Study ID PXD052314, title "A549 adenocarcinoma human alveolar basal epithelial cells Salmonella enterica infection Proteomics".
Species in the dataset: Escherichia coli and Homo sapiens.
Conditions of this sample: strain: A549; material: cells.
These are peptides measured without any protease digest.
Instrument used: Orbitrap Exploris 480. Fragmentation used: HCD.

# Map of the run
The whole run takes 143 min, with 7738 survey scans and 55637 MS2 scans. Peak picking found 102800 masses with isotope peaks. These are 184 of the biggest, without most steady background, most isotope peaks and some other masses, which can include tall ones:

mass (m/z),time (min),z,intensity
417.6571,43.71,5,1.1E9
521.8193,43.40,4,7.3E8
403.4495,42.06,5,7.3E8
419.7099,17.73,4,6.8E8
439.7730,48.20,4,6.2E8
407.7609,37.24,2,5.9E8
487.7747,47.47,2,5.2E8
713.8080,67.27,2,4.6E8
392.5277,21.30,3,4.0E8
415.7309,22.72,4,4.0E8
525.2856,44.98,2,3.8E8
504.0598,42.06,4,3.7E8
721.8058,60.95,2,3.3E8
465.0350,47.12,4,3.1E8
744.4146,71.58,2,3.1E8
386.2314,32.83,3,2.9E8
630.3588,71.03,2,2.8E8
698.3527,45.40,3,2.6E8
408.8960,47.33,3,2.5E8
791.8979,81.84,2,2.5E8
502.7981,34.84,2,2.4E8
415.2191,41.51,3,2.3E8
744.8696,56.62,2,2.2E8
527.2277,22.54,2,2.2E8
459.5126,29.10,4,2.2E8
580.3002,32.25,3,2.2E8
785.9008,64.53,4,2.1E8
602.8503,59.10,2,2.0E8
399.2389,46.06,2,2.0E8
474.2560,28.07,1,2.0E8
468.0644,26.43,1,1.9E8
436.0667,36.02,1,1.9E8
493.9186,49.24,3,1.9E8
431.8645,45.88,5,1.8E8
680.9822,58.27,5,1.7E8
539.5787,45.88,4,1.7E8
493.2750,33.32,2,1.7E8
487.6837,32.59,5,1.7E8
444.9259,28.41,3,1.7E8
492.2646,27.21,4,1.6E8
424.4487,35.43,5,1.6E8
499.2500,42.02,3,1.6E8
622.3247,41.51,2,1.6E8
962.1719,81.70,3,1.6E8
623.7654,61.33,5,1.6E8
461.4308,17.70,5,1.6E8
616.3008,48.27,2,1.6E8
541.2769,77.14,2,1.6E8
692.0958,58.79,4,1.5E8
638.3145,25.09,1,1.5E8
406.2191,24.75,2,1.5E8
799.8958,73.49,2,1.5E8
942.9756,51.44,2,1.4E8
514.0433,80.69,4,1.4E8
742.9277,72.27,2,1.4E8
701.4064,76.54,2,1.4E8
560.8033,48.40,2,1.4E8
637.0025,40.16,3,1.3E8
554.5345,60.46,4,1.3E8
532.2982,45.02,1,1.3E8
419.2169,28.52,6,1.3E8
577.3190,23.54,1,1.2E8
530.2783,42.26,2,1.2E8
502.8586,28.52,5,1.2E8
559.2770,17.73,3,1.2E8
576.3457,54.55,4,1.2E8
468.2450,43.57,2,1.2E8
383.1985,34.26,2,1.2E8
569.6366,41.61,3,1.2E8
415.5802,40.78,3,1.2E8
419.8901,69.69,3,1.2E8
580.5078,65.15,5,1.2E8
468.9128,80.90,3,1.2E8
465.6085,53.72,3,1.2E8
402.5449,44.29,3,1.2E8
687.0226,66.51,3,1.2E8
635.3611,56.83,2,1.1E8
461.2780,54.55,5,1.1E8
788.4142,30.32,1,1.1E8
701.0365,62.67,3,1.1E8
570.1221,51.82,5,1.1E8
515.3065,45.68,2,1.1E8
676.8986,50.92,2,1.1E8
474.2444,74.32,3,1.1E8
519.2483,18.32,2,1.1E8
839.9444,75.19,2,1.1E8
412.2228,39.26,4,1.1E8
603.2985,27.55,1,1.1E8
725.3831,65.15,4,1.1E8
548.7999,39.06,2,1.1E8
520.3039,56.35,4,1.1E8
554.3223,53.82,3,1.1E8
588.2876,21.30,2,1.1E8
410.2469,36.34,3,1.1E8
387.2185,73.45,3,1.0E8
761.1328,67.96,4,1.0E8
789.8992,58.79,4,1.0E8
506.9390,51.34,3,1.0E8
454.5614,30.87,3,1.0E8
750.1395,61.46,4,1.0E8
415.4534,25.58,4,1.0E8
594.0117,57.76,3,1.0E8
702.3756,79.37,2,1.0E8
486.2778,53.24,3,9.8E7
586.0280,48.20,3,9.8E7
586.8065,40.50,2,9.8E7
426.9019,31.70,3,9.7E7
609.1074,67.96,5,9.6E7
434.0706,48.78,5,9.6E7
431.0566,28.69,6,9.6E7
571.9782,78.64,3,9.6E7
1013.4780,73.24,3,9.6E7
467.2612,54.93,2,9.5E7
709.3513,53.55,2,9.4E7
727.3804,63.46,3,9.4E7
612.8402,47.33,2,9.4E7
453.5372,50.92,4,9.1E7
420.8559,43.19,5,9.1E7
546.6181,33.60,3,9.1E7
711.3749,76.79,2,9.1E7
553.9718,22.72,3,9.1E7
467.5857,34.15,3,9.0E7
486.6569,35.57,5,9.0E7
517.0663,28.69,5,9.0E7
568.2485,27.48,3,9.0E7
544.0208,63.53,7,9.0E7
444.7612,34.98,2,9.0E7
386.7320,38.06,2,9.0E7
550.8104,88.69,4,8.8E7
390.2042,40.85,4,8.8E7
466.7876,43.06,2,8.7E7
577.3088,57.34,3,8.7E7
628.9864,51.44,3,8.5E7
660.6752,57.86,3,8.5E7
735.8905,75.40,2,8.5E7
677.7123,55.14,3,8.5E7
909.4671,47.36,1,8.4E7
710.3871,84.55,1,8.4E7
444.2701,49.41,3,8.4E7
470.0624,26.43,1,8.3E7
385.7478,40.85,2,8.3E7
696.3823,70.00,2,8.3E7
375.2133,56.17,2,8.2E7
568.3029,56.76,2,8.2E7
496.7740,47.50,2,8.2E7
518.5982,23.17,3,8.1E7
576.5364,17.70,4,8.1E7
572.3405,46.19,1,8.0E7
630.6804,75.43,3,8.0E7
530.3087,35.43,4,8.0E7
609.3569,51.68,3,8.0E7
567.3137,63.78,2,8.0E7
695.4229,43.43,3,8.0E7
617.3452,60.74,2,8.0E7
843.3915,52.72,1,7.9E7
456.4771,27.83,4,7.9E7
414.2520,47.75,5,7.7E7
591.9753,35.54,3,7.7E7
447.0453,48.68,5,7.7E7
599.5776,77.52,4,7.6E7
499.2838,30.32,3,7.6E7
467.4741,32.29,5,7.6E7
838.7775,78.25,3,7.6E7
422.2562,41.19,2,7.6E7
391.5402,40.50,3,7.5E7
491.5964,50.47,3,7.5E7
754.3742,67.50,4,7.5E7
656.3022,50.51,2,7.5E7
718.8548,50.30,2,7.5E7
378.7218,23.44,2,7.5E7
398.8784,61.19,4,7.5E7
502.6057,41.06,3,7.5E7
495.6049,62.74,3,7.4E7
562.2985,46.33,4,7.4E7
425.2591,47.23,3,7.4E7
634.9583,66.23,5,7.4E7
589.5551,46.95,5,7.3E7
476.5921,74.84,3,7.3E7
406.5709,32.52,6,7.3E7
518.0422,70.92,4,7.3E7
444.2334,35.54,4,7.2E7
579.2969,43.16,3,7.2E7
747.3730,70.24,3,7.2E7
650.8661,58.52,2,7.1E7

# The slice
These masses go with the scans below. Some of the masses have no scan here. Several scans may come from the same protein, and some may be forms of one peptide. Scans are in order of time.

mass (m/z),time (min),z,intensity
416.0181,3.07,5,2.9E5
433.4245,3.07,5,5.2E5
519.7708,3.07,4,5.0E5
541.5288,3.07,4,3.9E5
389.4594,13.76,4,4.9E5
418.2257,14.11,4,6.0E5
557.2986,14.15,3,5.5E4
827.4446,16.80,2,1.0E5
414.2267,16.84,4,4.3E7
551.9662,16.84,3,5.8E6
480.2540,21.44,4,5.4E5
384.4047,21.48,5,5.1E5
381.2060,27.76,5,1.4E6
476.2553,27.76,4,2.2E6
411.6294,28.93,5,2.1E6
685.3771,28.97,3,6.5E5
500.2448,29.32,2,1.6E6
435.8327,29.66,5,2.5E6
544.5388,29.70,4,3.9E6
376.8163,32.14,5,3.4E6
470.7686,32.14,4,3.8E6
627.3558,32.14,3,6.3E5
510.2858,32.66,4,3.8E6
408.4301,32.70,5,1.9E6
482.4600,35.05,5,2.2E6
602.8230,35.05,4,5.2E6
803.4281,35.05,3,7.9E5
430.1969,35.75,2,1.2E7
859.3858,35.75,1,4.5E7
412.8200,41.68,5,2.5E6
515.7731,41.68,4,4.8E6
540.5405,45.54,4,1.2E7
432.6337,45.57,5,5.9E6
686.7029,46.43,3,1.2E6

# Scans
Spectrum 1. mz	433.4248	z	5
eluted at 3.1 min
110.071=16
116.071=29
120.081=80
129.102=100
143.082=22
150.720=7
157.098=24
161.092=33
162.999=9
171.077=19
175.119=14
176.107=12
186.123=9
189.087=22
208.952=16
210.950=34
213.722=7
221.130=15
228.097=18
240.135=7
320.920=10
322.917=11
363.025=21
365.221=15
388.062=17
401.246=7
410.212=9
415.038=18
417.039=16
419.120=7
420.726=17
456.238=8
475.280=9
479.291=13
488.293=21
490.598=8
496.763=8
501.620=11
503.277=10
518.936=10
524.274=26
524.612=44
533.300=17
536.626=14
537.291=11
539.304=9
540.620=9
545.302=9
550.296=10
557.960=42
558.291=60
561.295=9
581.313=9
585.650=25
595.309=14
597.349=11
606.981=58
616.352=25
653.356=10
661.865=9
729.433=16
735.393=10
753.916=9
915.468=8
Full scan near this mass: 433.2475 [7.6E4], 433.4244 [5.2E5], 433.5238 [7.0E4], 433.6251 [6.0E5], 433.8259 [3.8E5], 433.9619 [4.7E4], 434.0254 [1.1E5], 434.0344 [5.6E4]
Top candidate: STGVFTTM[Oxidation]EKAGAHLQGGAKR (firm, 99%)
Peak assignments:
* 110.071 = imm(H)
* 120.081 = imm(F)
* 161.092 = a2
* 171.077 = b2-H2O
* 175.119 = y1
* 189.087 = b2
* 228.097 = b3-H2O
* 365.221 = y7 2+
* 488.293 = y5
* 490.598 = y14 3+
* 524.274 = y15 3+
* 524.612 = y15 3+ iso1
* 533.300 = y11 2+
* 557.960 = y16 3+
* 558.291 = y16 3+ iso1
* 597.349 = y12 2+
* 606.981 = y17 3+
* 616.352 = y6
* 653.356 = y13-NH3 2+
* 661.865 = y13 2+
* 729.433 = y7
* 735.393 = y14 2+

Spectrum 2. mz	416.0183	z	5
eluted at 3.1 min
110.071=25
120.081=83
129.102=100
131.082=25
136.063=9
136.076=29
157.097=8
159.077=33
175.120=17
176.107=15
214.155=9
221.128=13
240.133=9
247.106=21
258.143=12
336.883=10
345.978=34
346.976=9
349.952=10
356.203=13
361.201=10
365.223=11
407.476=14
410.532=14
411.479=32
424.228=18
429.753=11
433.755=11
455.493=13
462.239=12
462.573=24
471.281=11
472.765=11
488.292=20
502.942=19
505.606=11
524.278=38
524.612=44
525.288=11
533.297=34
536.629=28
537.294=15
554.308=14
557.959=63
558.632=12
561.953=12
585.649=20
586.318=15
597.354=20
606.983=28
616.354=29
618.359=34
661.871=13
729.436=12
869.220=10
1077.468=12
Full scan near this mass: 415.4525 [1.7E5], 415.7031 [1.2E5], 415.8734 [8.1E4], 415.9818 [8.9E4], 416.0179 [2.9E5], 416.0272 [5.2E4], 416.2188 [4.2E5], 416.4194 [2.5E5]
Against scan 1, this peptide measures about 87.03 Da lighter. Shared peaks include scan 1's y7, y7 2+, y11 2+, y12 2+, y13 2+, y15 3+, y16 3+ and y17 3+.
Top candidate: TGVFTTM[Oxidation]EKAGAHLQGGAKR (firm, 99%)
Peak assignments:
* 110.071 = imm(H)
* 120.081 = imm(F)
* 129.102 = int. GV-CO
* 131.082 = a2
* 157.097 = int. GV
* 159.077 = b2
* 175.120 = y1
* 240.133 = b3-H2O
* 258.143 = b3
* 365.223 = y7 2+
* 433.755 = y8 2+
* 488.292 = y5
* 524.278 = y15 3+
* 524.612 = y15 3+ iso1
* 533.297 = y11 2+
* 557.959 = y16 3+
* 597.354 = y12 2+
* 606.983 = y17 3+
* 616.354 = y6
* 661.871 = y13 2+
* 729.436 = y7

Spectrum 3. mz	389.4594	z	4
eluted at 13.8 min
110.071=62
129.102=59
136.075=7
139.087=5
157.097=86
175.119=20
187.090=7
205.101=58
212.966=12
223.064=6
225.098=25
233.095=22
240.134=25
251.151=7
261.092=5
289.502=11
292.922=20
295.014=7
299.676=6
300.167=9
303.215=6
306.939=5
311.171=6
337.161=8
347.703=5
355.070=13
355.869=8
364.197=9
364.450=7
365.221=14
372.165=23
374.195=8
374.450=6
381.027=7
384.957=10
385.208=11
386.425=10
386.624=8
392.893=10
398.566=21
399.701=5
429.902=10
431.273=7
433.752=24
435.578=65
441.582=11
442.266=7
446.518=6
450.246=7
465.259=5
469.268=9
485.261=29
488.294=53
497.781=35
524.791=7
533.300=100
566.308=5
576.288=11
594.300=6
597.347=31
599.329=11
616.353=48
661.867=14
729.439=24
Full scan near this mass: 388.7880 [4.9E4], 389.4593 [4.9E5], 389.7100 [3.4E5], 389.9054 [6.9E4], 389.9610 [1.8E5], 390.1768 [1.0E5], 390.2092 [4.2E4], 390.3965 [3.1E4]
Relative to scan 2, the neutral mass is about 521.25 Da lighter. Shared peaks include scan 2's y5, y6, y7, y7 2+, y8 2+, y11 2+, y12 2+ and y13 2+.
Top candidate: TMEKAGAHLQGGAKR (firm, 99%)
Peak assignments:
* 110.071 = imm(H)
* 175.119 = y1
* 205.101 = a2
* 233.095 = b2
* 251.151 = int. HL
* 261.092 = int. ME
* 289.502 = y8 3+
* 300.167 = y6-NH3 2+
* 303.215 = y2
* 337.161 = int. AGAH
* 355.869 = y11 3+
* 364.197 = y14 4+
* 364.450 = y14 4+ iso1
* 365.221 = y7 2+
* 384.957 = parent-H2O 4+
* 385.208 = parent-H2O 4+ iso1
* 398.566 = y12 3+
* 431.273 = y4
* 433.752 = y8 2+
* 441.582 = y13 3+
* 450.246 = int. AHLQ
* 469.268 = y9 2+
* 485.261 = y14 3+
* 488.294 = y5
* 497.781 = y10 2+
* 524.791 = y11-NH3 2+
* 533.300 = y11 2+
* 597.347 = y12 2+
* 599.329 = y6-NH3
* 616.353 = y6
* 661.867 = y13 2+
* 729.439 = y7

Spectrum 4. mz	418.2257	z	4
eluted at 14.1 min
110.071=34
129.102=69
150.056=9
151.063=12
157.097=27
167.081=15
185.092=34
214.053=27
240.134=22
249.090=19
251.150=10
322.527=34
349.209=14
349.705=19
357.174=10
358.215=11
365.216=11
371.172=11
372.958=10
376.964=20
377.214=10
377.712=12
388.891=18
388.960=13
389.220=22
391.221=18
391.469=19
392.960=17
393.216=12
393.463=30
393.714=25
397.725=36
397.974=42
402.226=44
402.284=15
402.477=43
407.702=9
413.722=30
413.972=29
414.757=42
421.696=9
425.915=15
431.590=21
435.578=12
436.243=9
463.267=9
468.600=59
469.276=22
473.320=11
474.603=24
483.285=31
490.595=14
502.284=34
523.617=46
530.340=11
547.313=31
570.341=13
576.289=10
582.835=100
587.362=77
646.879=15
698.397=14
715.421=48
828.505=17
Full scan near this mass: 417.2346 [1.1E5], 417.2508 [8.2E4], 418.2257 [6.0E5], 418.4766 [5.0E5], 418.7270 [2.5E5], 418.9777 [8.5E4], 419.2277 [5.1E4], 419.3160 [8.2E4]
Top candidate: TM[Oxidation]EKAGAHLQGGAKRV (firm, 99%)
Peak assignments:
* 110.071 = imm(H)
* 185.092 = b2-CH4SO
* 249.090 = b2
* 251.150 = int. HL
* 322.527 = y9 3+
* 349.705 = y7-NH3 2+
* 358.215 = y7 2+
* 365.216 = y11 3+
* 388.891 = y12 3+
* 402.226 = parent-CH4SO 4+
* 402.284 = y3
* 402.477 = parent-CH4SO 4+ iso1
* 413.722 = parent-H2O 4+
* 413.972 = parent-NH3 4+
* 414.757 = y8 2+
* 421.696 = b8 2+
* 431.590 = y13 3+
* 473.320 = y4
* 474.603 = y14 3+
* 483.285 = y9 2+
* 523.617 = y15 3+
* 530.340 = y5
* 547.313 = y11 2+
* 570.341 = y6-NH3
* 582.835 = y12 2+
* 587.362 = y6
* 646.879 = y13 2+
* 698.397 = y7-NH3
* 715.421 = y7
* 828.505 = y8

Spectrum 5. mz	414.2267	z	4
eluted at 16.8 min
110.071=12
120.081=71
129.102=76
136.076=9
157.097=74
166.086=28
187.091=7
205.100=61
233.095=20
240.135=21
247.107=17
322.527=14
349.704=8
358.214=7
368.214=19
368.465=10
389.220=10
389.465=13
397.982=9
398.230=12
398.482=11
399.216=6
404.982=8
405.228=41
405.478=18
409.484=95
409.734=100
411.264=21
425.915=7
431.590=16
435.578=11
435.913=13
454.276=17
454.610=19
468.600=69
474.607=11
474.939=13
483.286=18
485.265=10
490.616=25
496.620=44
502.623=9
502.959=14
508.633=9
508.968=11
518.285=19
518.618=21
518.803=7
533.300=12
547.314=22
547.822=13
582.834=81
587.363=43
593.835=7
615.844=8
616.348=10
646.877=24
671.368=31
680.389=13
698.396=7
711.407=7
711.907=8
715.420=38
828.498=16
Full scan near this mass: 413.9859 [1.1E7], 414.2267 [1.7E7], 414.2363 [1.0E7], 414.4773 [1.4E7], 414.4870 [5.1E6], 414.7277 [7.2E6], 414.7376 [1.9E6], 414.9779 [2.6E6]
Relative to scan 4, this peptide measures about 16.00 Da lighter. Shared peaks include scan 4's y8, y9 2+, y9 3+, y11 2+, y12 2+, y13 2+, y13 3+ and y14 3+. Moved by the same mass, divided by the ion's charge: scan 4's b2 to 233.095, y15 3+ to 518.285.
Top candidate: TMEKAGAHLQGGAKRV (firm, 99%)
Peak assignments:
* 110.071 = imm(H)
* 205.100 = a2
* 233.095 = b2
* 322.527 = y9 3+
* 349.704 = y7-NH3 2+
* 358.214 = y7 2+
* 431.590 = y13 3+
* 474.607 = y14 3+
* 474.939 = y14 3+ iso1
* 483.286 = y9 2+
* 518.285 = y15 3+
* 518.618 = y15 3+ iso1
* 518.803 = y10 2+
* 547.314 = y11 2+
* 582.834 = y12 2+
* 587.363 = y6
* 646.877 = y13 2+
* 698.396 = y7-NH3
* 711.407 = y14 2+
* 711.907 = y14 2+ iso1
* 715.420 = y7
* 828.498 = y8

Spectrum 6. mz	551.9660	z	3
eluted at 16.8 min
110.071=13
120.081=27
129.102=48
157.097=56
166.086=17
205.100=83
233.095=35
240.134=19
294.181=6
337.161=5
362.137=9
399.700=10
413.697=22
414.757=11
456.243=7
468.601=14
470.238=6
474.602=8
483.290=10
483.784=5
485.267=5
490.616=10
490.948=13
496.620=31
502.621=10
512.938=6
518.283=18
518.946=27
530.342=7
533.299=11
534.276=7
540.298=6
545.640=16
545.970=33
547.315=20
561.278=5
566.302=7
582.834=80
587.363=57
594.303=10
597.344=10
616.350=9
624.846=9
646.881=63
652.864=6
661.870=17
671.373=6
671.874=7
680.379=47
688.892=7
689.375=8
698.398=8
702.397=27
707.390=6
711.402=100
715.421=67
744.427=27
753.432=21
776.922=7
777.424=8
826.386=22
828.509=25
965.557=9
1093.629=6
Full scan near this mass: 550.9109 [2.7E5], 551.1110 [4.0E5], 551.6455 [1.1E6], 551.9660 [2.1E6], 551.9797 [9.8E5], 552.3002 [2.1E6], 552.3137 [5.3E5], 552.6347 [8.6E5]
Same neutral mass as scan 5, at another charge and at about the same time. Recurring here: scan 5's y8, y9 2+, y11 2+, y12 2+, y13 2+, y14 2+, y14 3+ and y15 3+.
Top candidate: TMEKAGAHLQGGAKRV (firm, 99%)
Peak assignments:
* 110.071 = imm(H)
* 205.100 = a2
* 233.095 = b2
* 294.181 = y6 2+
* 337.161 = int. AGAH
* 362.137 = b3
* 413.697 = b8 2+
* 414.757 = y8 2+
* 470.238 = b9 2+
* 474.602 = y14 3+
* 483.290 = y9 2+
* 518.283 = y15 3+
* 530.342 = y5
* 534.276 = b10 2+
* 545.970 = parent-H2O 3+
* 547.315 = y11 2+
* 561.278 = b5
* 582.834 = y12 2+
* 587.363 = y6
* 646.881 = y13 2+
* 698.398 = y7-NH3
* 702.397 = y14-H2O 2+
* 711.402 = y14 2+
* 715.421 = y7
* 776.922 = y15 2+
* 777.424 = y15 2+ iso1
* 826.386 = b8
* 828.509 = y8
* 965.557 = y9
* 1093.629 = y11

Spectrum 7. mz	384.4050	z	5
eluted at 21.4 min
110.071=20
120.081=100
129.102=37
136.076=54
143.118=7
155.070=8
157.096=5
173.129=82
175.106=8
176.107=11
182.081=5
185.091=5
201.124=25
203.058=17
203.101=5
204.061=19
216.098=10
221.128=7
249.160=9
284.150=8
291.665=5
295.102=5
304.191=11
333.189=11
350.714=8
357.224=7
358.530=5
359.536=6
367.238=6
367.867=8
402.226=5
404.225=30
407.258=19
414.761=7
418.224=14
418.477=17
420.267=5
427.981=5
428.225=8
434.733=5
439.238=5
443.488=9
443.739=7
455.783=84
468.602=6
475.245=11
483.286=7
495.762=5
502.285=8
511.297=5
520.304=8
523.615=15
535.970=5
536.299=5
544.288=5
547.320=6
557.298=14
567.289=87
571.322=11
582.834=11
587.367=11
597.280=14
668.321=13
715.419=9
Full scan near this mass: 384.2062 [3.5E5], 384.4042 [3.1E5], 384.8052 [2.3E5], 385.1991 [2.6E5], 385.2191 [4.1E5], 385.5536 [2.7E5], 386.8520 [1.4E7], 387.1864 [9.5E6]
Compared with scan 4, this peptide measures about 248.11 Da heavier. Recurring here: scan 4's y6, y7, y8 2+, y9 2+, y11 2+, y12 2+ and y15 3+. Shifted by that mass, divided by the ion's charge: that scan's y14 3+ to 557.298 (y16 3+ here).
Top candidate: FTTM[Oxidation]EKAGAHLQGGAKRV (good, 90%)
Peak assignments:
* 110.071 = imm(H)
* 120.081 = imm(F)
* 221.128 = a2
* 414.761 = y8 2+
* 483.286 = y9 2+
* 523.615 = y15 3+
* 547.320 = y11 2+
* 557.298 = y16 3+
* 582.834 = y12 2+
* 587.367 = y6
* 715.419 = y7

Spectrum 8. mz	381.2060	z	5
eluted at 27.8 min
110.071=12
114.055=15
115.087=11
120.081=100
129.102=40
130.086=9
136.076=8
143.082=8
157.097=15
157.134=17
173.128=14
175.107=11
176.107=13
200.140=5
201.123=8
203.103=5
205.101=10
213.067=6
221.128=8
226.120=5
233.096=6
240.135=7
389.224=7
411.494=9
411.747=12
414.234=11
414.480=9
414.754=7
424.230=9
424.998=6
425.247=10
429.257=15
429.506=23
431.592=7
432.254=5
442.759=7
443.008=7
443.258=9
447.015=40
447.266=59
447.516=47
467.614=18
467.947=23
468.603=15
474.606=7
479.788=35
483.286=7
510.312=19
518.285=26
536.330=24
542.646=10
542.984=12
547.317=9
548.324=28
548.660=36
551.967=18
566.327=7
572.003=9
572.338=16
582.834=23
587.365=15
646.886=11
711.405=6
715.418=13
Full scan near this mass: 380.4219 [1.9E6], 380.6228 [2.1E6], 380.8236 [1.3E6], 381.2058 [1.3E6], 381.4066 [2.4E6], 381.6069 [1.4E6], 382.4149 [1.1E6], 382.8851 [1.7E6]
Against scan 7, this peptide measures about 15.99 Da lighter. Recurring here: that scan's y6, y7, y8 2+, y9 2+, y11 2+ and y12 2+. Shifted by that mass, divided by the ion's charge: scan 7's y15 3+ to 518.285, y16 3+ to 551.967.
Top candidate: FTTMEKAGAHLQGGAKRV (firm, 99%)
Peak assignments:
* 110.071 = imm(H)
* 120.081 = imm(F)
* 221.128 = a2
* 414.754 = y8 2+
* 431.592 = y13 3+
* 474.606 = y14 3+
* 483.286 = y9 2+
* 518.285 = y15 3+
* 547.317 = y11 2+
* 551.967 = y16 3+
* 582.834 = y12 2+
* 587.365 = y6
* 646.886 = y13 2+
* 711.405 = y14 2+
* 715.418 = y7

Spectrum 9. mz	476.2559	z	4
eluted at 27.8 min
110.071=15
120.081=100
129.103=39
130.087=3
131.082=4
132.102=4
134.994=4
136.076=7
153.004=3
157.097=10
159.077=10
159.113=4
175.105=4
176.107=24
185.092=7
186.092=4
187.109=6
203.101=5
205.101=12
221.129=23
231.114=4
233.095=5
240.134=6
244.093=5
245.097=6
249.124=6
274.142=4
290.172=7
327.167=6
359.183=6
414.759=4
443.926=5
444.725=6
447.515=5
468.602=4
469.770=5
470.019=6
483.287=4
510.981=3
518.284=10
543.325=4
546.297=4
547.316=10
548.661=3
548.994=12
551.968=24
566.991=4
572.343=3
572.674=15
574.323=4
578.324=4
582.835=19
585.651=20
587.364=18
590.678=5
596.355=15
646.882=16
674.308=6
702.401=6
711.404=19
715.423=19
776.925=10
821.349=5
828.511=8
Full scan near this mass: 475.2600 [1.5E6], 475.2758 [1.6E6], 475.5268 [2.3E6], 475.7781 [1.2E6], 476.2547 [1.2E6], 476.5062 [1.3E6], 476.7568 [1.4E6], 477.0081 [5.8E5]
Same neutral mass as scan 8, at another charge and at about the same time. The peaks in common include scan 8's y8 2+, y9 2+, y11 2+, y12 2+, y13 2+, y14 2+, y15 3+ and y16 3+.
Top candidate: FTTMEKAGAHLQGGAKRV (firm, 99%)
Peak assignments:
* 110.071 = imm(H)
* 120.081 = imm(F)
* 185.092 = int. TT-H2O
* 203.101 = int. TT
* 205.101 = int. TM-CO
* 221.129 = a2
* 231.114 = b2-H2O
* 233.095 = int. TM
* 249.124 = b2
* 414.759 = y8 2+
* 483.287 = y9 2+
* 518.284 = y15 3+
* 547.316 = y11 2+
* 551.968 = y16 3+
* 574.323 = y12-NH3 2+
* 582.835 = y12 2+
* 585.651 = y17 3+
* 587.364 = y6
* 646.882 = y13 2+
* 702.401 = y14-H2O 2+
* 711.404 = y14 2+
* 715.423 = y7
* 776.925 = y15 2+
* 828.511 = y8

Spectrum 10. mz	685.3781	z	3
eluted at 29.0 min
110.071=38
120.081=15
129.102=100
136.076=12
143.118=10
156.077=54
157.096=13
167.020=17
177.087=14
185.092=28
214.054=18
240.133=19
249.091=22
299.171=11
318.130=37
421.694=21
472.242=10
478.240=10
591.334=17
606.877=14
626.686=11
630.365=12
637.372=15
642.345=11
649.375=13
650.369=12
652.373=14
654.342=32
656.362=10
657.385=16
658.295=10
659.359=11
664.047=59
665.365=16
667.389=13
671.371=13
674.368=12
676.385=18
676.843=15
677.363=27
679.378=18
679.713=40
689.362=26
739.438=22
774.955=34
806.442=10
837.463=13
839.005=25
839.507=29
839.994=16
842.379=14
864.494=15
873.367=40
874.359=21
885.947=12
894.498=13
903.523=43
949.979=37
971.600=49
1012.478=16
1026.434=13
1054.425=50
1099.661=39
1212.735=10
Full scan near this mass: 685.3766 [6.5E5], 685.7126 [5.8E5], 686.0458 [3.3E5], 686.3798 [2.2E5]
Compared with scan 4, the neutral mass is about 384.24 Da heavier. The peaks in common include that scan's b2 and b8 2+. Shifted by that mass, divided by the ion's charge: scan 4's y6 to 971.600 (y10 here), y7 to 1099.661 (y11 here), y8 to 1212.735 (y12 here), y8 2+ to 606.877 (y12 2+ here), y11 2+ to 739.438 (y15 2+ here).
Top candidate: TM[Oxidation]EKAGAHLQGGAKRVIISA (good, 90%)
Peak assignments:
* 110.071 = imm(H)
* 177.087 = y2
* 185.092 = b2-CH4SO
* 249.091 = b2
* 299.171 = int. LQG
* 421.694 = b8 2+
* 478.240 = b9 2+
* 606.877 = y12 2+
* 664.047 = parent-CH4SO 3+
* 679.378 = parent-H2O 3+
* 679.713 = parent-NH3 3+
* 739.438 = y15 2+
* 774.955 = y16 2+
* 839.005 = y17 2+
* 839.507 = y17 2+ iso1
* 842.379 = b8
* 903.523 = y18 2+
* 971.600 = y10
* 1099.661 = y11
* 1212.735 = y12

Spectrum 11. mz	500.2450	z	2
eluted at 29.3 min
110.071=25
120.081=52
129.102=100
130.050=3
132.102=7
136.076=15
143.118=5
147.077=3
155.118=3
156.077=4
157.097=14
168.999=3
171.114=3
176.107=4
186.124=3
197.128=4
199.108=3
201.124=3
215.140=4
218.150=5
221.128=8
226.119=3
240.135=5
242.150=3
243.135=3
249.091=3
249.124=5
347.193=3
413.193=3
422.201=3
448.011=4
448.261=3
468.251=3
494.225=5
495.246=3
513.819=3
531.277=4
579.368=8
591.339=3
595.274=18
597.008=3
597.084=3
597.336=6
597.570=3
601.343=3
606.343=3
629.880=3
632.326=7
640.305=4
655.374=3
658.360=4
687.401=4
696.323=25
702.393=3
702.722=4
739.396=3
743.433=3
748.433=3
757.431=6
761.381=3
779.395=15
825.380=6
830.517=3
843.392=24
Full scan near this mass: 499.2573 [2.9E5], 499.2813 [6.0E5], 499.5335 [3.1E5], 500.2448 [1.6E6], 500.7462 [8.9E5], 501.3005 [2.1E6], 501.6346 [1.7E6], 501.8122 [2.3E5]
Top candidate: GVFTTM[Oxidation]EKA (firm, 99%)
Peak assignments:
* 120.081 = imm(F)
* 129.102 = a2
* 157.097 = b2
* 201.124 = y2-NH3
* 218.150 = y2
* 221.128 = int. FT-CO
* 249.091 = int. TM[Oxidation]
* 249.124 = int. FT
* 347.193 = y3
* 413.193 = y7-H2O 2+
* 422.201 = y7 2+
* 494.225 = y4
* 531.277 = y5-CH4SO
* 595.274 = y5
* 632.326 = y6-CH4SO
* 696.323 = y6
* 779.395 = y7-CH4SO
* 825.380 = y7-H2O
* 843.392 = y7

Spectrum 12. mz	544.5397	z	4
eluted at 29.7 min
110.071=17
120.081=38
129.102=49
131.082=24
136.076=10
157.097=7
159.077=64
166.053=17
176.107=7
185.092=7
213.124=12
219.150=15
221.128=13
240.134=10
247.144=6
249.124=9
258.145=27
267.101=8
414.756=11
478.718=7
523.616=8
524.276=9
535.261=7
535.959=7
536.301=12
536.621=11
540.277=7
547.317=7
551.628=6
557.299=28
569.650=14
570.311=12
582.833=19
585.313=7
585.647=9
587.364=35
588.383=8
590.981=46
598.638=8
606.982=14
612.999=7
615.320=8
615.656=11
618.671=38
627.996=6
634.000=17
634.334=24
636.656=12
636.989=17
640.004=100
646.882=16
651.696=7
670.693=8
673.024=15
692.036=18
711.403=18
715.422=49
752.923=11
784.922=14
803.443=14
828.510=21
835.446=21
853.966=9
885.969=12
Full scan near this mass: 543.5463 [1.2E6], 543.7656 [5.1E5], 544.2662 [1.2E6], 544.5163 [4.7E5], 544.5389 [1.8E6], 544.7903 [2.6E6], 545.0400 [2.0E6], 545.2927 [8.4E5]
Relative to scan 2, the neutral mass is about 99.07 Da heavier. Recurring here: that scan's b2 and b3. Shifted by that mass, divided by the ion's charge: scan 2's y5 to 587.364 (y6 here), y6 to 715.422 (y7 here), y7 to 828.510 (y8 here), y7 2+ to 414.756 (y8 2+ here), y11 2+ to 582.833 (y12 2+ here).
Top candidate: TGVFTTM[Oxidation]EKAGAHLQGGAKRV (firm, 99%)
Peak assignments:
* 110.071 = imm(H)
* 120.081 = imm(F)
* 129.102 = int. GV-CO
* 131.082 = a2
* 157.097 = int. GV
* 159.077 = b2
* 219.150 = int. VF-CO
* 221.128 = int. FT-CO
* 240.134 = b3-H2O
* 247.144 = int. VF
* 249.124 = int. FT
* 258.145 = b3
* 414.756 = y8 2+
* 523.616 = y15 3+
* 547.317 = y11 2+
* 557.299 = y16 3+
* 582.833 = y12 2+
* 587.364 = y6
* 590.981 = y17 3+
* 640.004 = y18 3+
* 646.882 = y13 2+
* 673.024 = y19 3+
* 692.036 = y20 3+
* 711.403 = y14 2+
* 715.422 = y7
* 752.923 = y15-CH4SO 2+
* 784.922 = y15 2+
* 803.443 = y16-CH4SO 2+
* 828.510 = y8
* 835.446 = y16 2+
* 853.966 = y17-CH4SO 2+
* 885.969 = y17 2+

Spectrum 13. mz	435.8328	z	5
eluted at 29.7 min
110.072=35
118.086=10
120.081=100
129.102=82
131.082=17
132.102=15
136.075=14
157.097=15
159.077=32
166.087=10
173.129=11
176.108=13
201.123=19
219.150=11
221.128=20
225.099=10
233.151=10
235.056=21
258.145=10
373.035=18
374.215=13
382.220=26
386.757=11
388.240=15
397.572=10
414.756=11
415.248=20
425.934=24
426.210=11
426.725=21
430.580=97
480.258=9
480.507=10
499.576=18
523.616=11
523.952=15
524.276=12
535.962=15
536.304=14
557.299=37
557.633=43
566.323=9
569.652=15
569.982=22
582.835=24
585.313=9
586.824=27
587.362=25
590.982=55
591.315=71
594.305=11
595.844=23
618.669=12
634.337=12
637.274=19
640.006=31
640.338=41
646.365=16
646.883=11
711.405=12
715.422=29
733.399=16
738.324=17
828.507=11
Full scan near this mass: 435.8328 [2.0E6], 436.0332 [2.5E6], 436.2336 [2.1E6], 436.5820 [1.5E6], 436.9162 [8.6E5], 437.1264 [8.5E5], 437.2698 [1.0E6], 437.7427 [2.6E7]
The same neutral mass as scan 12, in a different charge state and at about the same time. The peaks in common include scan 12's y8 2+, y12 2+, y13 2+, y14 2+, y15 3+, y16 3+, y17 3+ and y18 3+.
Top candidate: TGVFTTM[Oxidation]EKAGAHLQGGAKRV (firm, 99%)
Peak assignments:
* 110.072 = imm(H)
* 118.086 = y1
* 120.081 = imm(F)
* 131.082 = a2
* 159.077 = b2
* 258.145 = b3
* 414.756 = y8 2+
* 523.616 = y15 3+
* 523.952 = y15 3+ iso1
* 557.299 = y16 3+
* 557.633 = y16 3+ iso1
* 582.835 = y12 2+
* 587.362 = y6
* 590.982 = y17 3+
* 591.315 = y17 3+ iso1
* 640.006 = y18 3+
* 640.338 = y18 3+ iso1
* 646.883 = y13 2+
* 711.405 = y14 2+
* 715.422 = y7
* 828.507 = y8

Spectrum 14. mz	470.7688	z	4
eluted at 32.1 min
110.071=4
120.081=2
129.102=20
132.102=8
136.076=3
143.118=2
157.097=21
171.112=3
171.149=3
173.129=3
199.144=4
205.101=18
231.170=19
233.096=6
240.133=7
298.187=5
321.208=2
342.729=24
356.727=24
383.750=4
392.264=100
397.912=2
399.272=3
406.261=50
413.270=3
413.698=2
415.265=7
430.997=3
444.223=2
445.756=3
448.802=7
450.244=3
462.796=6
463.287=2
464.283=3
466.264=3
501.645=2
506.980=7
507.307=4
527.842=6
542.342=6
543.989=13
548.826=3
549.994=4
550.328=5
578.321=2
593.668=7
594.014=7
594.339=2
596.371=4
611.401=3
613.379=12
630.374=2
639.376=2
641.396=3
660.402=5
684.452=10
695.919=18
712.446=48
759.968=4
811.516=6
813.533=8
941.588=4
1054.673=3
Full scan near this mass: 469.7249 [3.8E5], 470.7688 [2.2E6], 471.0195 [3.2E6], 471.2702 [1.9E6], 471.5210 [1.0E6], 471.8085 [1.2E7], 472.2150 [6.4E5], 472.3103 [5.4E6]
Relative to scan 5, this peptide measures about 226.17 Da heavier. The peaks in common include that scan's b2. Shifted by that mass, divided by the ion's charge: that scan's y6 to 813.533 (y8 here), y7 to 941.588 (y9 here), y8 to 1054.673 (y10 here), y9 2+ to 596.371 (y11 2+ here), y9 3+ to 397.912 (y11 3+ here).
Top candidate: TMEKAGAHLQGGAKRVII (firm, 99%)
Peak assignments:
* 110.071 = imm(H)
* 132.102 = y1
* 205.101 = a2
* 233.096 = b2
* 397.912 = y11 3+
* 413.698 = b8 2+
* 464.283 = y14 3+
* 466.264 = parent-H2O 4+
* 506.980 = y15 3+
* 527.842 = y10 2+
* 549.994 = y16 3+
* 550.328 = y16 3+ iso1
* 593.668 = y17 3+
* 596.371 = y11 2+
* 660.402 = y13 2+
* 695.919 = y14 2+
* 759.968 = y15 2+
* 813.533 = y8
* 941.588 = y9
* 1054.673 = y10

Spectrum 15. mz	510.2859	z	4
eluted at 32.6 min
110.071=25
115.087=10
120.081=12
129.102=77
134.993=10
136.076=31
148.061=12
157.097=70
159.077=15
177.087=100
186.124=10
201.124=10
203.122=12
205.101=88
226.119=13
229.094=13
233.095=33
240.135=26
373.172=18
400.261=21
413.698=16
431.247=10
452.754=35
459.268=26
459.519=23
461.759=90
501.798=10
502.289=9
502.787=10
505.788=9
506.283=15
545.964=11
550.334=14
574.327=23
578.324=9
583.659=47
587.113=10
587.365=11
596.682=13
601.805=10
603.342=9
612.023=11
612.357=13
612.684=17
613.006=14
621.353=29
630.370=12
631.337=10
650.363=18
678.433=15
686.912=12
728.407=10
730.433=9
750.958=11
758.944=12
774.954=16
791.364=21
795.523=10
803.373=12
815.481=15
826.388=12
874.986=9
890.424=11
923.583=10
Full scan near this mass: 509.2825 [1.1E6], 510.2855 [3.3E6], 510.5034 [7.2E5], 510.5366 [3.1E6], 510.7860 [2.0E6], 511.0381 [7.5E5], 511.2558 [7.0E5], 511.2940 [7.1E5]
Compared with scan 10, this peptide measures about 16.00 Da lighter. Recurring here: scan 10's y2 and y16 2+. Shifted by that mass, divided by the ion's charge: scan 10's b2 to 233.095, b8 to 826.388, b8 2+ to 413.698.
Top candidate: TMEKAGAHLQGGAKRVIISA (good, 90%)
Peak assignments:
* 110.071 = imm(H)
* 159.077 = y2-H2O
* 177.087 = y2
* 205.101 = a2
* 233.095 = b2
* 413.698 = b8 2+
* 505.788 = parent-H2O 4+
* 545.964 = b16 3+
* 550.334 = y11 2+
* 583.659 = b17 3+
* 621.353 = b18 3+
* 650.363 = b19 3+
* 730.433 = y15-H2O 2+
* 774.954 = y16 2+
* 826.388 = b8
* 874.986 = b17 2+

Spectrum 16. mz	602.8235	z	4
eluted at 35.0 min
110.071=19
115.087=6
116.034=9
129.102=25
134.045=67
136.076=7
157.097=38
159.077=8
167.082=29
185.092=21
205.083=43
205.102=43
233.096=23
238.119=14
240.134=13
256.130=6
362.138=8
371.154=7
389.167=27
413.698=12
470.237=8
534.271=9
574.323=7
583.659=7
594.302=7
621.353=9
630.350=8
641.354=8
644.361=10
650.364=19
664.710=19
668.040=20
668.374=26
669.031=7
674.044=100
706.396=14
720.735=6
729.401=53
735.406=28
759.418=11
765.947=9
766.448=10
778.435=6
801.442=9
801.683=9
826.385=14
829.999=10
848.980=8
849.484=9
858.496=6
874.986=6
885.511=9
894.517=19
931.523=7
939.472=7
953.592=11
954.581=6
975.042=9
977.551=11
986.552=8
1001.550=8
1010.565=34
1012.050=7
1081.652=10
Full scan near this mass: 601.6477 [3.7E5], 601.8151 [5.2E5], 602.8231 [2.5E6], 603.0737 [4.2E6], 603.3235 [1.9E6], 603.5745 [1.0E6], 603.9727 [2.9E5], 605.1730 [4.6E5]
Against scan 15, this peptide measures about 370.15 Da heavier. The peaks in common include scan 15's b2, b8, b8 2+, b17 2+, b17 3+, b18 3+ and b19 3+. Moved by the same mass, divided by the ion's charge: that scan's y11 2+ to 735.406 (y15 2+ here).
Top candidate: TMEKAGAHLQGGAKRVIISAPSAD (firm, 99%)
Peak assignments:
* 110.071 = imm(H)
* 116.034 = y1-H2O
* 134.045 = y1
* 157.097 = int. PS-CO
* 159.077 = int. SA
* 167.082 = int. PS-H2O
* 185.092 = int. PS
* 205.083 = y2
* 205.102 = a2
* 233.096 = b2
* 238.119 = int. SAP-H2O
* 256.130 = int. SAP
* 362.138 = b3
* 371.154 = y4-H2O
* 389.167 = y4
* 413.698 = b8 2+
* 470.237 = b9 2+
* 534.271 = b10 2+
* 583.659 = b17 3+
* 621.353 = b18 3+
* 650.364 = b19 3+
* 674.044 = b20 3+
* 706.396 = b21 3+
* 735.406 = y15 2+
* 826.385 = b8
* 874.986 = b17 2+
* 931.523 = b18 2+
* 939.472 = b9
* 975.042 = b19 2+
* 1001.550 = b20-H2O 2+
* 1010.565 = b20 2+

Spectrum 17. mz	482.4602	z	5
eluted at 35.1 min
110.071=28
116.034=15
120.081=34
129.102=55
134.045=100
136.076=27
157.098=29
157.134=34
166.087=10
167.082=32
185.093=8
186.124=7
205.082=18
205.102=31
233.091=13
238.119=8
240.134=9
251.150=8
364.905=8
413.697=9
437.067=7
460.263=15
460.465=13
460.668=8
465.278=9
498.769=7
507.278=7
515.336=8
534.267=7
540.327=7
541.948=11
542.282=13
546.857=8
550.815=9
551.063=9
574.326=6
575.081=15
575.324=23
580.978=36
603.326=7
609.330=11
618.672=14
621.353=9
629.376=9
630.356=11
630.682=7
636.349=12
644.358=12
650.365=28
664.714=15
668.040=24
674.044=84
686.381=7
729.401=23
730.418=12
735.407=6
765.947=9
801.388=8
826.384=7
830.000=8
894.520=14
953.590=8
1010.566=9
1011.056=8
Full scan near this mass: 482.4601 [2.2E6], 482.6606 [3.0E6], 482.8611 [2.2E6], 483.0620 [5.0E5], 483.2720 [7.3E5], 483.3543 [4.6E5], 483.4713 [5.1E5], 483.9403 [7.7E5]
The same neutral mass as scan 16, at another charge and at about the same time. Recurring here: that scan's b10 2+, b18 3+, b19 3+, b20 2+, b20 3+, y1, y2 and y15 2+.
Top candidate: TMEKAGAHLQGGAKRVIISAPSAD (good, 90%)
Peak assignments:
* 110.071 = imm(H)
* 116.034 = y1-H2O
* 134.045 = y1
* 205.082 = y2
* 205.102 = a2
* 413.697 = b8 2+
* 534.267 = b10 2+
* 621.353 = b18 3+
* 650.365 = b19 3+
* 674.044 = b20 3+
* 735.407 = y15 2+
* 826.384 = b8
* 1010.566 = b20 2+

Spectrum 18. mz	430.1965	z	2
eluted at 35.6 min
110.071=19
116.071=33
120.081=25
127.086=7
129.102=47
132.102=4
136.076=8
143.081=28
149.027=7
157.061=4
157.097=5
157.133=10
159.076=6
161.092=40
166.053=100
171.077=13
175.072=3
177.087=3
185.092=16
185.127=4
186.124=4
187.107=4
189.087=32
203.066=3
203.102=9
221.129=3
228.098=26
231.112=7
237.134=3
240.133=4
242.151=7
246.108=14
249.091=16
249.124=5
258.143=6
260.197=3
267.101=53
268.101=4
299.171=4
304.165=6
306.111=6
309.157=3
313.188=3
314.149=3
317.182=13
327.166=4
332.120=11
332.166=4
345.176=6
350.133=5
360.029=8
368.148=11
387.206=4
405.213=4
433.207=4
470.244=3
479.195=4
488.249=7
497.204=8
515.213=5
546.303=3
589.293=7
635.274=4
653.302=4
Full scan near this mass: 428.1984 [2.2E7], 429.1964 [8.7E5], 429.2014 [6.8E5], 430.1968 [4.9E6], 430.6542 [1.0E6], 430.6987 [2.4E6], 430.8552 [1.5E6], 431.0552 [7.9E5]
Top candidate: STGVFTTM[Oxidation] (firm, 99%)
Peak assignments:
* 120.081 = imm(F)
* 129.102 = int. GV-CO
* 157.097 = int. GV
* 159.076 = int. TG
* 161.092 = a2
* 166.053 = y1
* 171.077 = b2-H2O
* 189.087 = b2
* 203.102 = y2-CH4SO
* 221.129 = int. FT-CO
* 228.098 = b3-H2O
* 231.112 = int. FT-H2O
* 240.133 = int. TGV-H2O
* 246.108 = b3
* 249.091 = y2-H2O
* 249.124 = int. FT
* 258.143 = int. TGV
* 267.101 = y2
* 304.165 = int. GVF
* 317.182 = a4
* 327.166 = b4-H2O
* 345.176 = b4
* 368.148 = y3
* 405.213 = int. TGVF
* 497.204 = y4-H2O
* 515.213 = y4
* 653.302 = y6-H2O

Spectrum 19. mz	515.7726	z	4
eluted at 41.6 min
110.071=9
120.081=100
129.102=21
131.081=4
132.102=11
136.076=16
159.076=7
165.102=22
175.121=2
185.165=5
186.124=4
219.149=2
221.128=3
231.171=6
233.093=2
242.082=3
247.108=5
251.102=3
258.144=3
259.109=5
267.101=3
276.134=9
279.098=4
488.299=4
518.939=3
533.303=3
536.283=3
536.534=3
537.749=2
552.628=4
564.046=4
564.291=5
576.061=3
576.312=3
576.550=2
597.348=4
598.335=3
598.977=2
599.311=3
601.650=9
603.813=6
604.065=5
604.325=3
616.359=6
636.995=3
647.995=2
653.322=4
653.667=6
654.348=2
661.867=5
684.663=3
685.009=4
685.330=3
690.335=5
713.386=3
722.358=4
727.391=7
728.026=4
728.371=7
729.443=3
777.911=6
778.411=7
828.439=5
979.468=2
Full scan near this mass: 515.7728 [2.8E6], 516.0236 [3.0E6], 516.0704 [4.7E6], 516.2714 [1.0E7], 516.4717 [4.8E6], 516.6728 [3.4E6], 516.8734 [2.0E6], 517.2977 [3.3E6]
Against scan 2, the neutral mass is about 15.99 Da lighter. Shared peaks include that scan's b3, y1, y5, y6, y7, y11 2+, y12 2+ and y13 2+. Moved by the same mass, divided by the ion's charge: scan 2's y15 3+ to 518.939, y16 3+ to 552.628, y17 3+ to 601.650.
Top candidate: TGVFTTMEKAGAHLQGGAKR (firm, 99%)
Peak assignments:
* 110.071 = imm(H)
* 120.081 = imm(F)
* 131.081 = a2
* 159.076 = b2
* 175.121 = y1
* 258.144 = b3
* 488.299 = y5
* 518.939 = y15 3+
* 533.303 = y11 2+
* 552.628 = y16 3+
* 597.348 = y12 2+
* 601.650 = y17 3+
* 616.359 = y6
* 653.667 = y19 3+
* 661.867 = y13 2+
* 727.391 = y14 2+
* 729.443 = y7
* 777.911 = y15 2+
* 778.411 = y15 2+ iso1
* 828.439 = y16 2+

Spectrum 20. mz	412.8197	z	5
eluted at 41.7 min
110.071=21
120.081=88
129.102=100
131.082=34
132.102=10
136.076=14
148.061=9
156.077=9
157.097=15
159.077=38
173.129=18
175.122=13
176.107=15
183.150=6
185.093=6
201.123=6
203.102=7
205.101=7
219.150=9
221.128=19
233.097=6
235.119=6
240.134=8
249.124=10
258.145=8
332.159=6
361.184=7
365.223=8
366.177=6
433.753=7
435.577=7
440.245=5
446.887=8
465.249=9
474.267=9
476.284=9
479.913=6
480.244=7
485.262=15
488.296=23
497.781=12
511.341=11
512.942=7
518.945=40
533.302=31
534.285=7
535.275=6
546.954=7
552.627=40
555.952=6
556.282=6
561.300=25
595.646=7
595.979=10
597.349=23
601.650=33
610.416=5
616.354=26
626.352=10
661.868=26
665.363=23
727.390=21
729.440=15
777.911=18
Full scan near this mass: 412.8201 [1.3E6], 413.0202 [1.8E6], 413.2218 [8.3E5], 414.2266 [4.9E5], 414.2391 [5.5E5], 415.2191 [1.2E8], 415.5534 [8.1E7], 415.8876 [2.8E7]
The same neutral mass as scan 19, at another charge and at about the same time. The peaks in common include that scan's y11 2+, y12 2+, y13 2+, y14 2+, y15 2+, y15 3+, y16 3+ and y17 3+.
Top candidate: TGVFTTMEKAGAHLQGGAKR (firm, 99%)
Peak assignments:
* 110.071 = imm(H)
* 120.081 = imm(F)
* 129.102 = int. GV-CO
* 131.082 = a2
* 157.097 = int. GV
* 159.077 = b2
* 175.122 = y1
* 185.093 = int. TT-H2O
* 203.102 = int. TT
* 205.101 = int. TM-CO
* 221.128 = int. FT-CO
* 233.097 = int. TM
* 240.134 = b3-H2O
* 249.124 = int. FT
* 258.145 = b3
* 365.223 = y7 2+
* 433.753 = y8 2+
* 485.262 = y14 3+
* 488.296 = y5
* 497.781 = y10 2+
* 518.945 = y15 3+
* 533.302 = y11 2+
* 552.627 = y16 3+
* 597.349 = y12 2+
* 601.650 = y17 3+
* 616.354 = y6
* 661.868 = y13 2+
* 727.390 = y14 2+
* 729.440 = y7
* 777.911 = y15 2+

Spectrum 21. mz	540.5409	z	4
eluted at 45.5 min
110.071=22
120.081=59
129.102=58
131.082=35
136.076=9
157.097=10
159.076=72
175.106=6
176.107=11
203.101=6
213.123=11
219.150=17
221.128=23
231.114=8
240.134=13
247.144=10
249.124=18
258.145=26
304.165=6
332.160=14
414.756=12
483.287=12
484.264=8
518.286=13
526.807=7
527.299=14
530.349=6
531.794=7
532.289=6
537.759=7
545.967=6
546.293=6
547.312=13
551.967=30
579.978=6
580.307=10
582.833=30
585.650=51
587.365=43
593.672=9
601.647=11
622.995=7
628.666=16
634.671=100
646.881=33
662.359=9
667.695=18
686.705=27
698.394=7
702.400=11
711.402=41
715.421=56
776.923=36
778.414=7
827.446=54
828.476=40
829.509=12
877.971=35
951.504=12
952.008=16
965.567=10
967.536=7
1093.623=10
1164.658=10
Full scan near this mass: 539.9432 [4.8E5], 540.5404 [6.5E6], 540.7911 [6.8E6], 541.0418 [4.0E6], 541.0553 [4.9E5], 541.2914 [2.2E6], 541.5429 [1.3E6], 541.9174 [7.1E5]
Relative to scan 13, this peptide measures about 15.99 Da lighter. The peaks in common include that scan's b2, b3, y6, y7, y8 2+, y12 2+, y13 2+ and y14 2+. Shifted by that mass, divided by the ion's charge: that scan's y15 3+ to 518.286, y16 3+ to 551.967, y17 3+ to 585.650, y18 3+ to 634.671.
Top candidate: TGVFTTMEKAGAHLQGGAKRV (firm, 99%)
Peak assignments:
* 110.071 = imm(H)
* 120.081 = imm(F)
* 129.102 = int. GV-CO
* 131.082 = a2
* 157.097 = int. GV
* 159.076 = b2
* 203.101 = int. TT
* 219.150 = int. VF-CO
* 221.128 = int. FT-CO
* 231.114 = int. FT-H2O
* 240.134 = b3-H2O
* 247.144 = int. VF
* 249.124 = int. FT
* 258.145 = b3
* 304.165 = int. GVF
* 414.756 = y8 2+
* 483.287 = y9 2+
* 518.286 = y15 3+
* 547.312 = y11 2+
* 551.967 = y16 3+
* 582.833 = y12 2+
* 585.650 = y17 3+
* 587.365 = y6
* 634.671 = y18 3+
* 646.881 = y13 2+
* 667.695 = y19 3+
* 686.705 = y20 3+
* 698.394 = y7-NH3
* 702.400 = y14-H2O 2+
* 711.402 = y14 2+
* 715.421 = y7
* 776.923 = y15 2+
* 827.446 = y16 2+
* 877.971 = y17 2+
* 951.504 = y18 2+
* 952.008 = y18 2+ iso1
* 965.567 = y9
* 1093.623 = y11
* 1164.658 = y12

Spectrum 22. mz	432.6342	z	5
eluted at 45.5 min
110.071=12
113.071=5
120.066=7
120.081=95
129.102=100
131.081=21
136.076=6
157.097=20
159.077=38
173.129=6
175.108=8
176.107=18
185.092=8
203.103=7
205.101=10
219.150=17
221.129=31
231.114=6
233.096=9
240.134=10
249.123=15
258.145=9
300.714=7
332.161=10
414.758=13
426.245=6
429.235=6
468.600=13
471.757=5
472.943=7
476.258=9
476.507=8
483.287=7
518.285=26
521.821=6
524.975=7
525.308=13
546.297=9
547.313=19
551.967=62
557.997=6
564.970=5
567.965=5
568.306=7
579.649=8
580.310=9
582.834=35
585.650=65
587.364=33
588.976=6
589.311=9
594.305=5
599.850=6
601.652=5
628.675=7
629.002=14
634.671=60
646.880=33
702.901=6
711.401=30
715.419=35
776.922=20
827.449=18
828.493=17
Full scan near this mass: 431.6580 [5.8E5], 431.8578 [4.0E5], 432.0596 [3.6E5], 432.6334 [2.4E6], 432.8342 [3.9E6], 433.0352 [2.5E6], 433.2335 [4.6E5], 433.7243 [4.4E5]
The same neutral mass as scan 21, at another charge and at about the same time. Recurring here: that scan's y13 2+, y14 2+, y15 2+, y15 3+, y16 2+, y16 3+, y17 3+ and y18 3+.
Top candidate: TGVFTTMEKAGAHLQGGAKRV (firm, 99%)
Peak assignments:
* 110.071 = imm(H)
* 120.081 = imm(F)
* 129.102 = int. GV-CO
* 131.081 = a2
* 157.097 = int. GV
* 159.077 = b2
* 175.108 = int. TT-CO
* 185.092 = int. TT-H2O
* 203.103 = int. TT
* 205.101 = int. TM-CO
* 221.129 = int. FT-CO
* 231.114 = int. FT-H2O
* 233.096 = int. TM
* 240.134 = b3-H2O
* 249.123 = int. FT
* 258.145 = b3
* 414.758 = y8 2+
* 483.287 = y9 2+
* 518.285 = y15 3+
* 547.313 = y11 2+
* 551.967 = y16 3+
* 582.834 = y12 2+
* 585.650 = y17 3+
* 587.364 = y6
* 634.671 = y18 3+
* 646.880 = y13 2+
* 711.401 = y14 2+
* 715.419 = y7
* 776.922 = y15 2+
* 827.449 = y16 2+

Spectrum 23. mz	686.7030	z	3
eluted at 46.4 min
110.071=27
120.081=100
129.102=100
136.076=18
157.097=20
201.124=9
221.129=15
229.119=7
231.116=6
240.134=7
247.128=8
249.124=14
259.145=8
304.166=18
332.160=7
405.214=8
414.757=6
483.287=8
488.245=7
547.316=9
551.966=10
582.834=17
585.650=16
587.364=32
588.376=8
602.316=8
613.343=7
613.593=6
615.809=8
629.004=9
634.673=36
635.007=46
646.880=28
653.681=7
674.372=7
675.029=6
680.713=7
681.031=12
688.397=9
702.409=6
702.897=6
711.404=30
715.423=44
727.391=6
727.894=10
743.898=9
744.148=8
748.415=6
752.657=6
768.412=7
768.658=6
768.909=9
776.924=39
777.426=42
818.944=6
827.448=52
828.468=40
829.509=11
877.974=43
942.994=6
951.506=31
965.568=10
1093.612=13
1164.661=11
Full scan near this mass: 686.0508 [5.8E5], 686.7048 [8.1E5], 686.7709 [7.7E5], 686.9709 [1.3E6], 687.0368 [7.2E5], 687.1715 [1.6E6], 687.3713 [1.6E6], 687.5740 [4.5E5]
Relative to scan 21, this peptide measures about 101.05 Da lighter. Shared peaks include that scan's y13 2+, y14 2+, y15 2+, y16 2+, y17 2+, y17 3+, y18 2+ and y18 3+. Shifted by that mass: that scan's b3 to 157.097 (b2 here).
Top candidate: GVFTTMEKAGAHLQGGAKRV (firm, 99%)
Peak assignments:
* 110.071 = imm(H)
* 120.081 = imm(F)
* 129.102 = a2
* 157.097 = b2
* 221.129 = int. FT-CO
* 231.116 = int. FT-H2O
* 249.124 = int. FT
* 304.166 = b3
* 405.214 = b4
* 414.757 = y8 2+
* 483.287 = y9 2+
* 547.316 = y11 2+
* 582.834 = y12 2+
* 585.650 = y17 3+
* 587.364 = y6
* 634.673 = y18 3+
* 635.007 = y18 3+ iso1
* 646.880 = y13 2+
* 681.031 = parent-NH3 3+
* 702.897 = y14-NH3 2+
* 711.404 = y14 2+
* 715.423 = y7
* 768.412 = y15-NH3 2+
* 768.909 = y15-NH3 2+ iso1
* 776.924 = y15 2+
* 777.426 = y15 2+ iso1
* 827.448 = y16 2+
* 877.974 = y17 2+
* 942.994 = y18-NH3 2+
* 951.506 = y18 2+
* 965.568 = y9
* 1164.661 = y12

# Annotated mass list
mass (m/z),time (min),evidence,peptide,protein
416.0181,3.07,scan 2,TGVFTTM[Oxidation]EKAGAHLQGGAKR,GAPDH
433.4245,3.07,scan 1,STGVFTTM[Oxidation]EKAGAHLQGGAKR,GAPDH
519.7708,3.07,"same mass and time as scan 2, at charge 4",TGVFTTM[Oxidation]EKAGAHLQGGAKR,GAPDH
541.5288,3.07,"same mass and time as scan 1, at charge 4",STGVFTTM[Oxidation]EKAGAHLQGGAKR,GAPDH
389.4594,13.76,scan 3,TMEKAGAHLQGGAKR,GAPDH
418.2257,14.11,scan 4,TM[Oxidation]EKAGAHLQGGAKRV,GAPDH
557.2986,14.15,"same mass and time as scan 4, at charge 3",TM[Oxidation]EKAGAHLQGGAKRV,GAPDH
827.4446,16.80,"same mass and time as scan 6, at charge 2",TMEKAGAHLQGGAKRV,GAPDH
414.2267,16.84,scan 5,TMEKAGAHLQGGAKRV,GAPDH
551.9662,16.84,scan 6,TMEKAGAHLQGGAKRV,GAPDH
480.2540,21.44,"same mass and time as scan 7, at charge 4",FTTM[Oxidation]EKAGAHLQGGAKRV,GAPDH
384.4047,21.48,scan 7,FTTM[Oxidation]EKAGAHLQGGAKRV,GAPDH
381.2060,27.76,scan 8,FTTMEKAGAHLQGGAKRV,GAPDH
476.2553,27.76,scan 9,FTTMEKAGAHLQGGAKRV,GAPDH
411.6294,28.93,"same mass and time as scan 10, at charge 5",TM[Oxidation]EKAGAHLQGGAKRVIISA,GAPDH
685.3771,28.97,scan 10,TM[Oxidation]EKAGAHLQGGAKRVIISA,GAPDH
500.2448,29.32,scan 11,GVFTTM[Oxidation]EKA,GAPDH
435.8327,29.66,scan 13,TGVFTTM[Oxidation]EKAGAHLQGGAKRV,GAPDH
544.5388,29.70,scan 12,TGVFTTM[Oxidation]EKAGAHLQGGAKRV,GAPDH
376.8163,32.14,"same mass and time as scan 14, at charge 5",TMEKAGAHLQGGAKRVII,GAPDH
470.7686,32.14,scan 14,TMEKAGAHLQGGAKRVII,GAPDH
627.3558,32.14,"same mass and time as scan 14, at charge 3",TMEKAGAHLQGGAKRVII,GAPDH
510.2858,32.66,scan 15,TMEKAGAHLQGGAKRVIISA,GAPDH
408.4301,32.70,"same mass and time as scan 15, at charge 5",TMEKAGAHLQGGAKRVIISA,GAPDH
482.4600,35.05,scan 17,TMEKAGAHLQGGAKRVIISAPSAD,GAPDH
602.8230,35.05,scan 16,TMEKAGAHLQGGAKRVIISAPSAD,GAPDH
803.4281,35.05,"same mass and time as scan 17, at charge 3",TMEKAGAHLQGGAKRVIISAPSAD,GAPDH
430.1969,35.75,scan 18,STGVFTTM[Oxidation],GAPDH
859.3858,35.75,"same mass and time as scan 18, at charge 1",STGVFTTM[Oxidation],GAPDH
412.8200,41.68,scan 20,TGVFTTMEKAGAHLQGGAKR,GAPDH
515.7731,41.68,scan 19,TGVFTTMEKAGAHLQGGAKR,GAPDH
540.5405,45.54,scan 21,TGVFTTMEKAGAHLQGGAKRV,GAPDH
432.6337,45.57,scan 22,TGVFTTMEKAGAHLQGGAKRV,GAPDH
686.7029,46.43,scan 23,GVFTTMEKAGAHLQGGAKRV,GAPDH

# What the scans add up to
- Scans 1, 2, 3, 4, 5, 6, 7, 8, 9, 10, 11, 12, 13, 14, 15, 16, 17, 18, 19, 20, 21, 22 and 23: 12 peptides of Glyceraldehyde-3-phosphate dehydrogenase (GAPDH, P04406). These scans cover residues 98-127 of its 335 residues.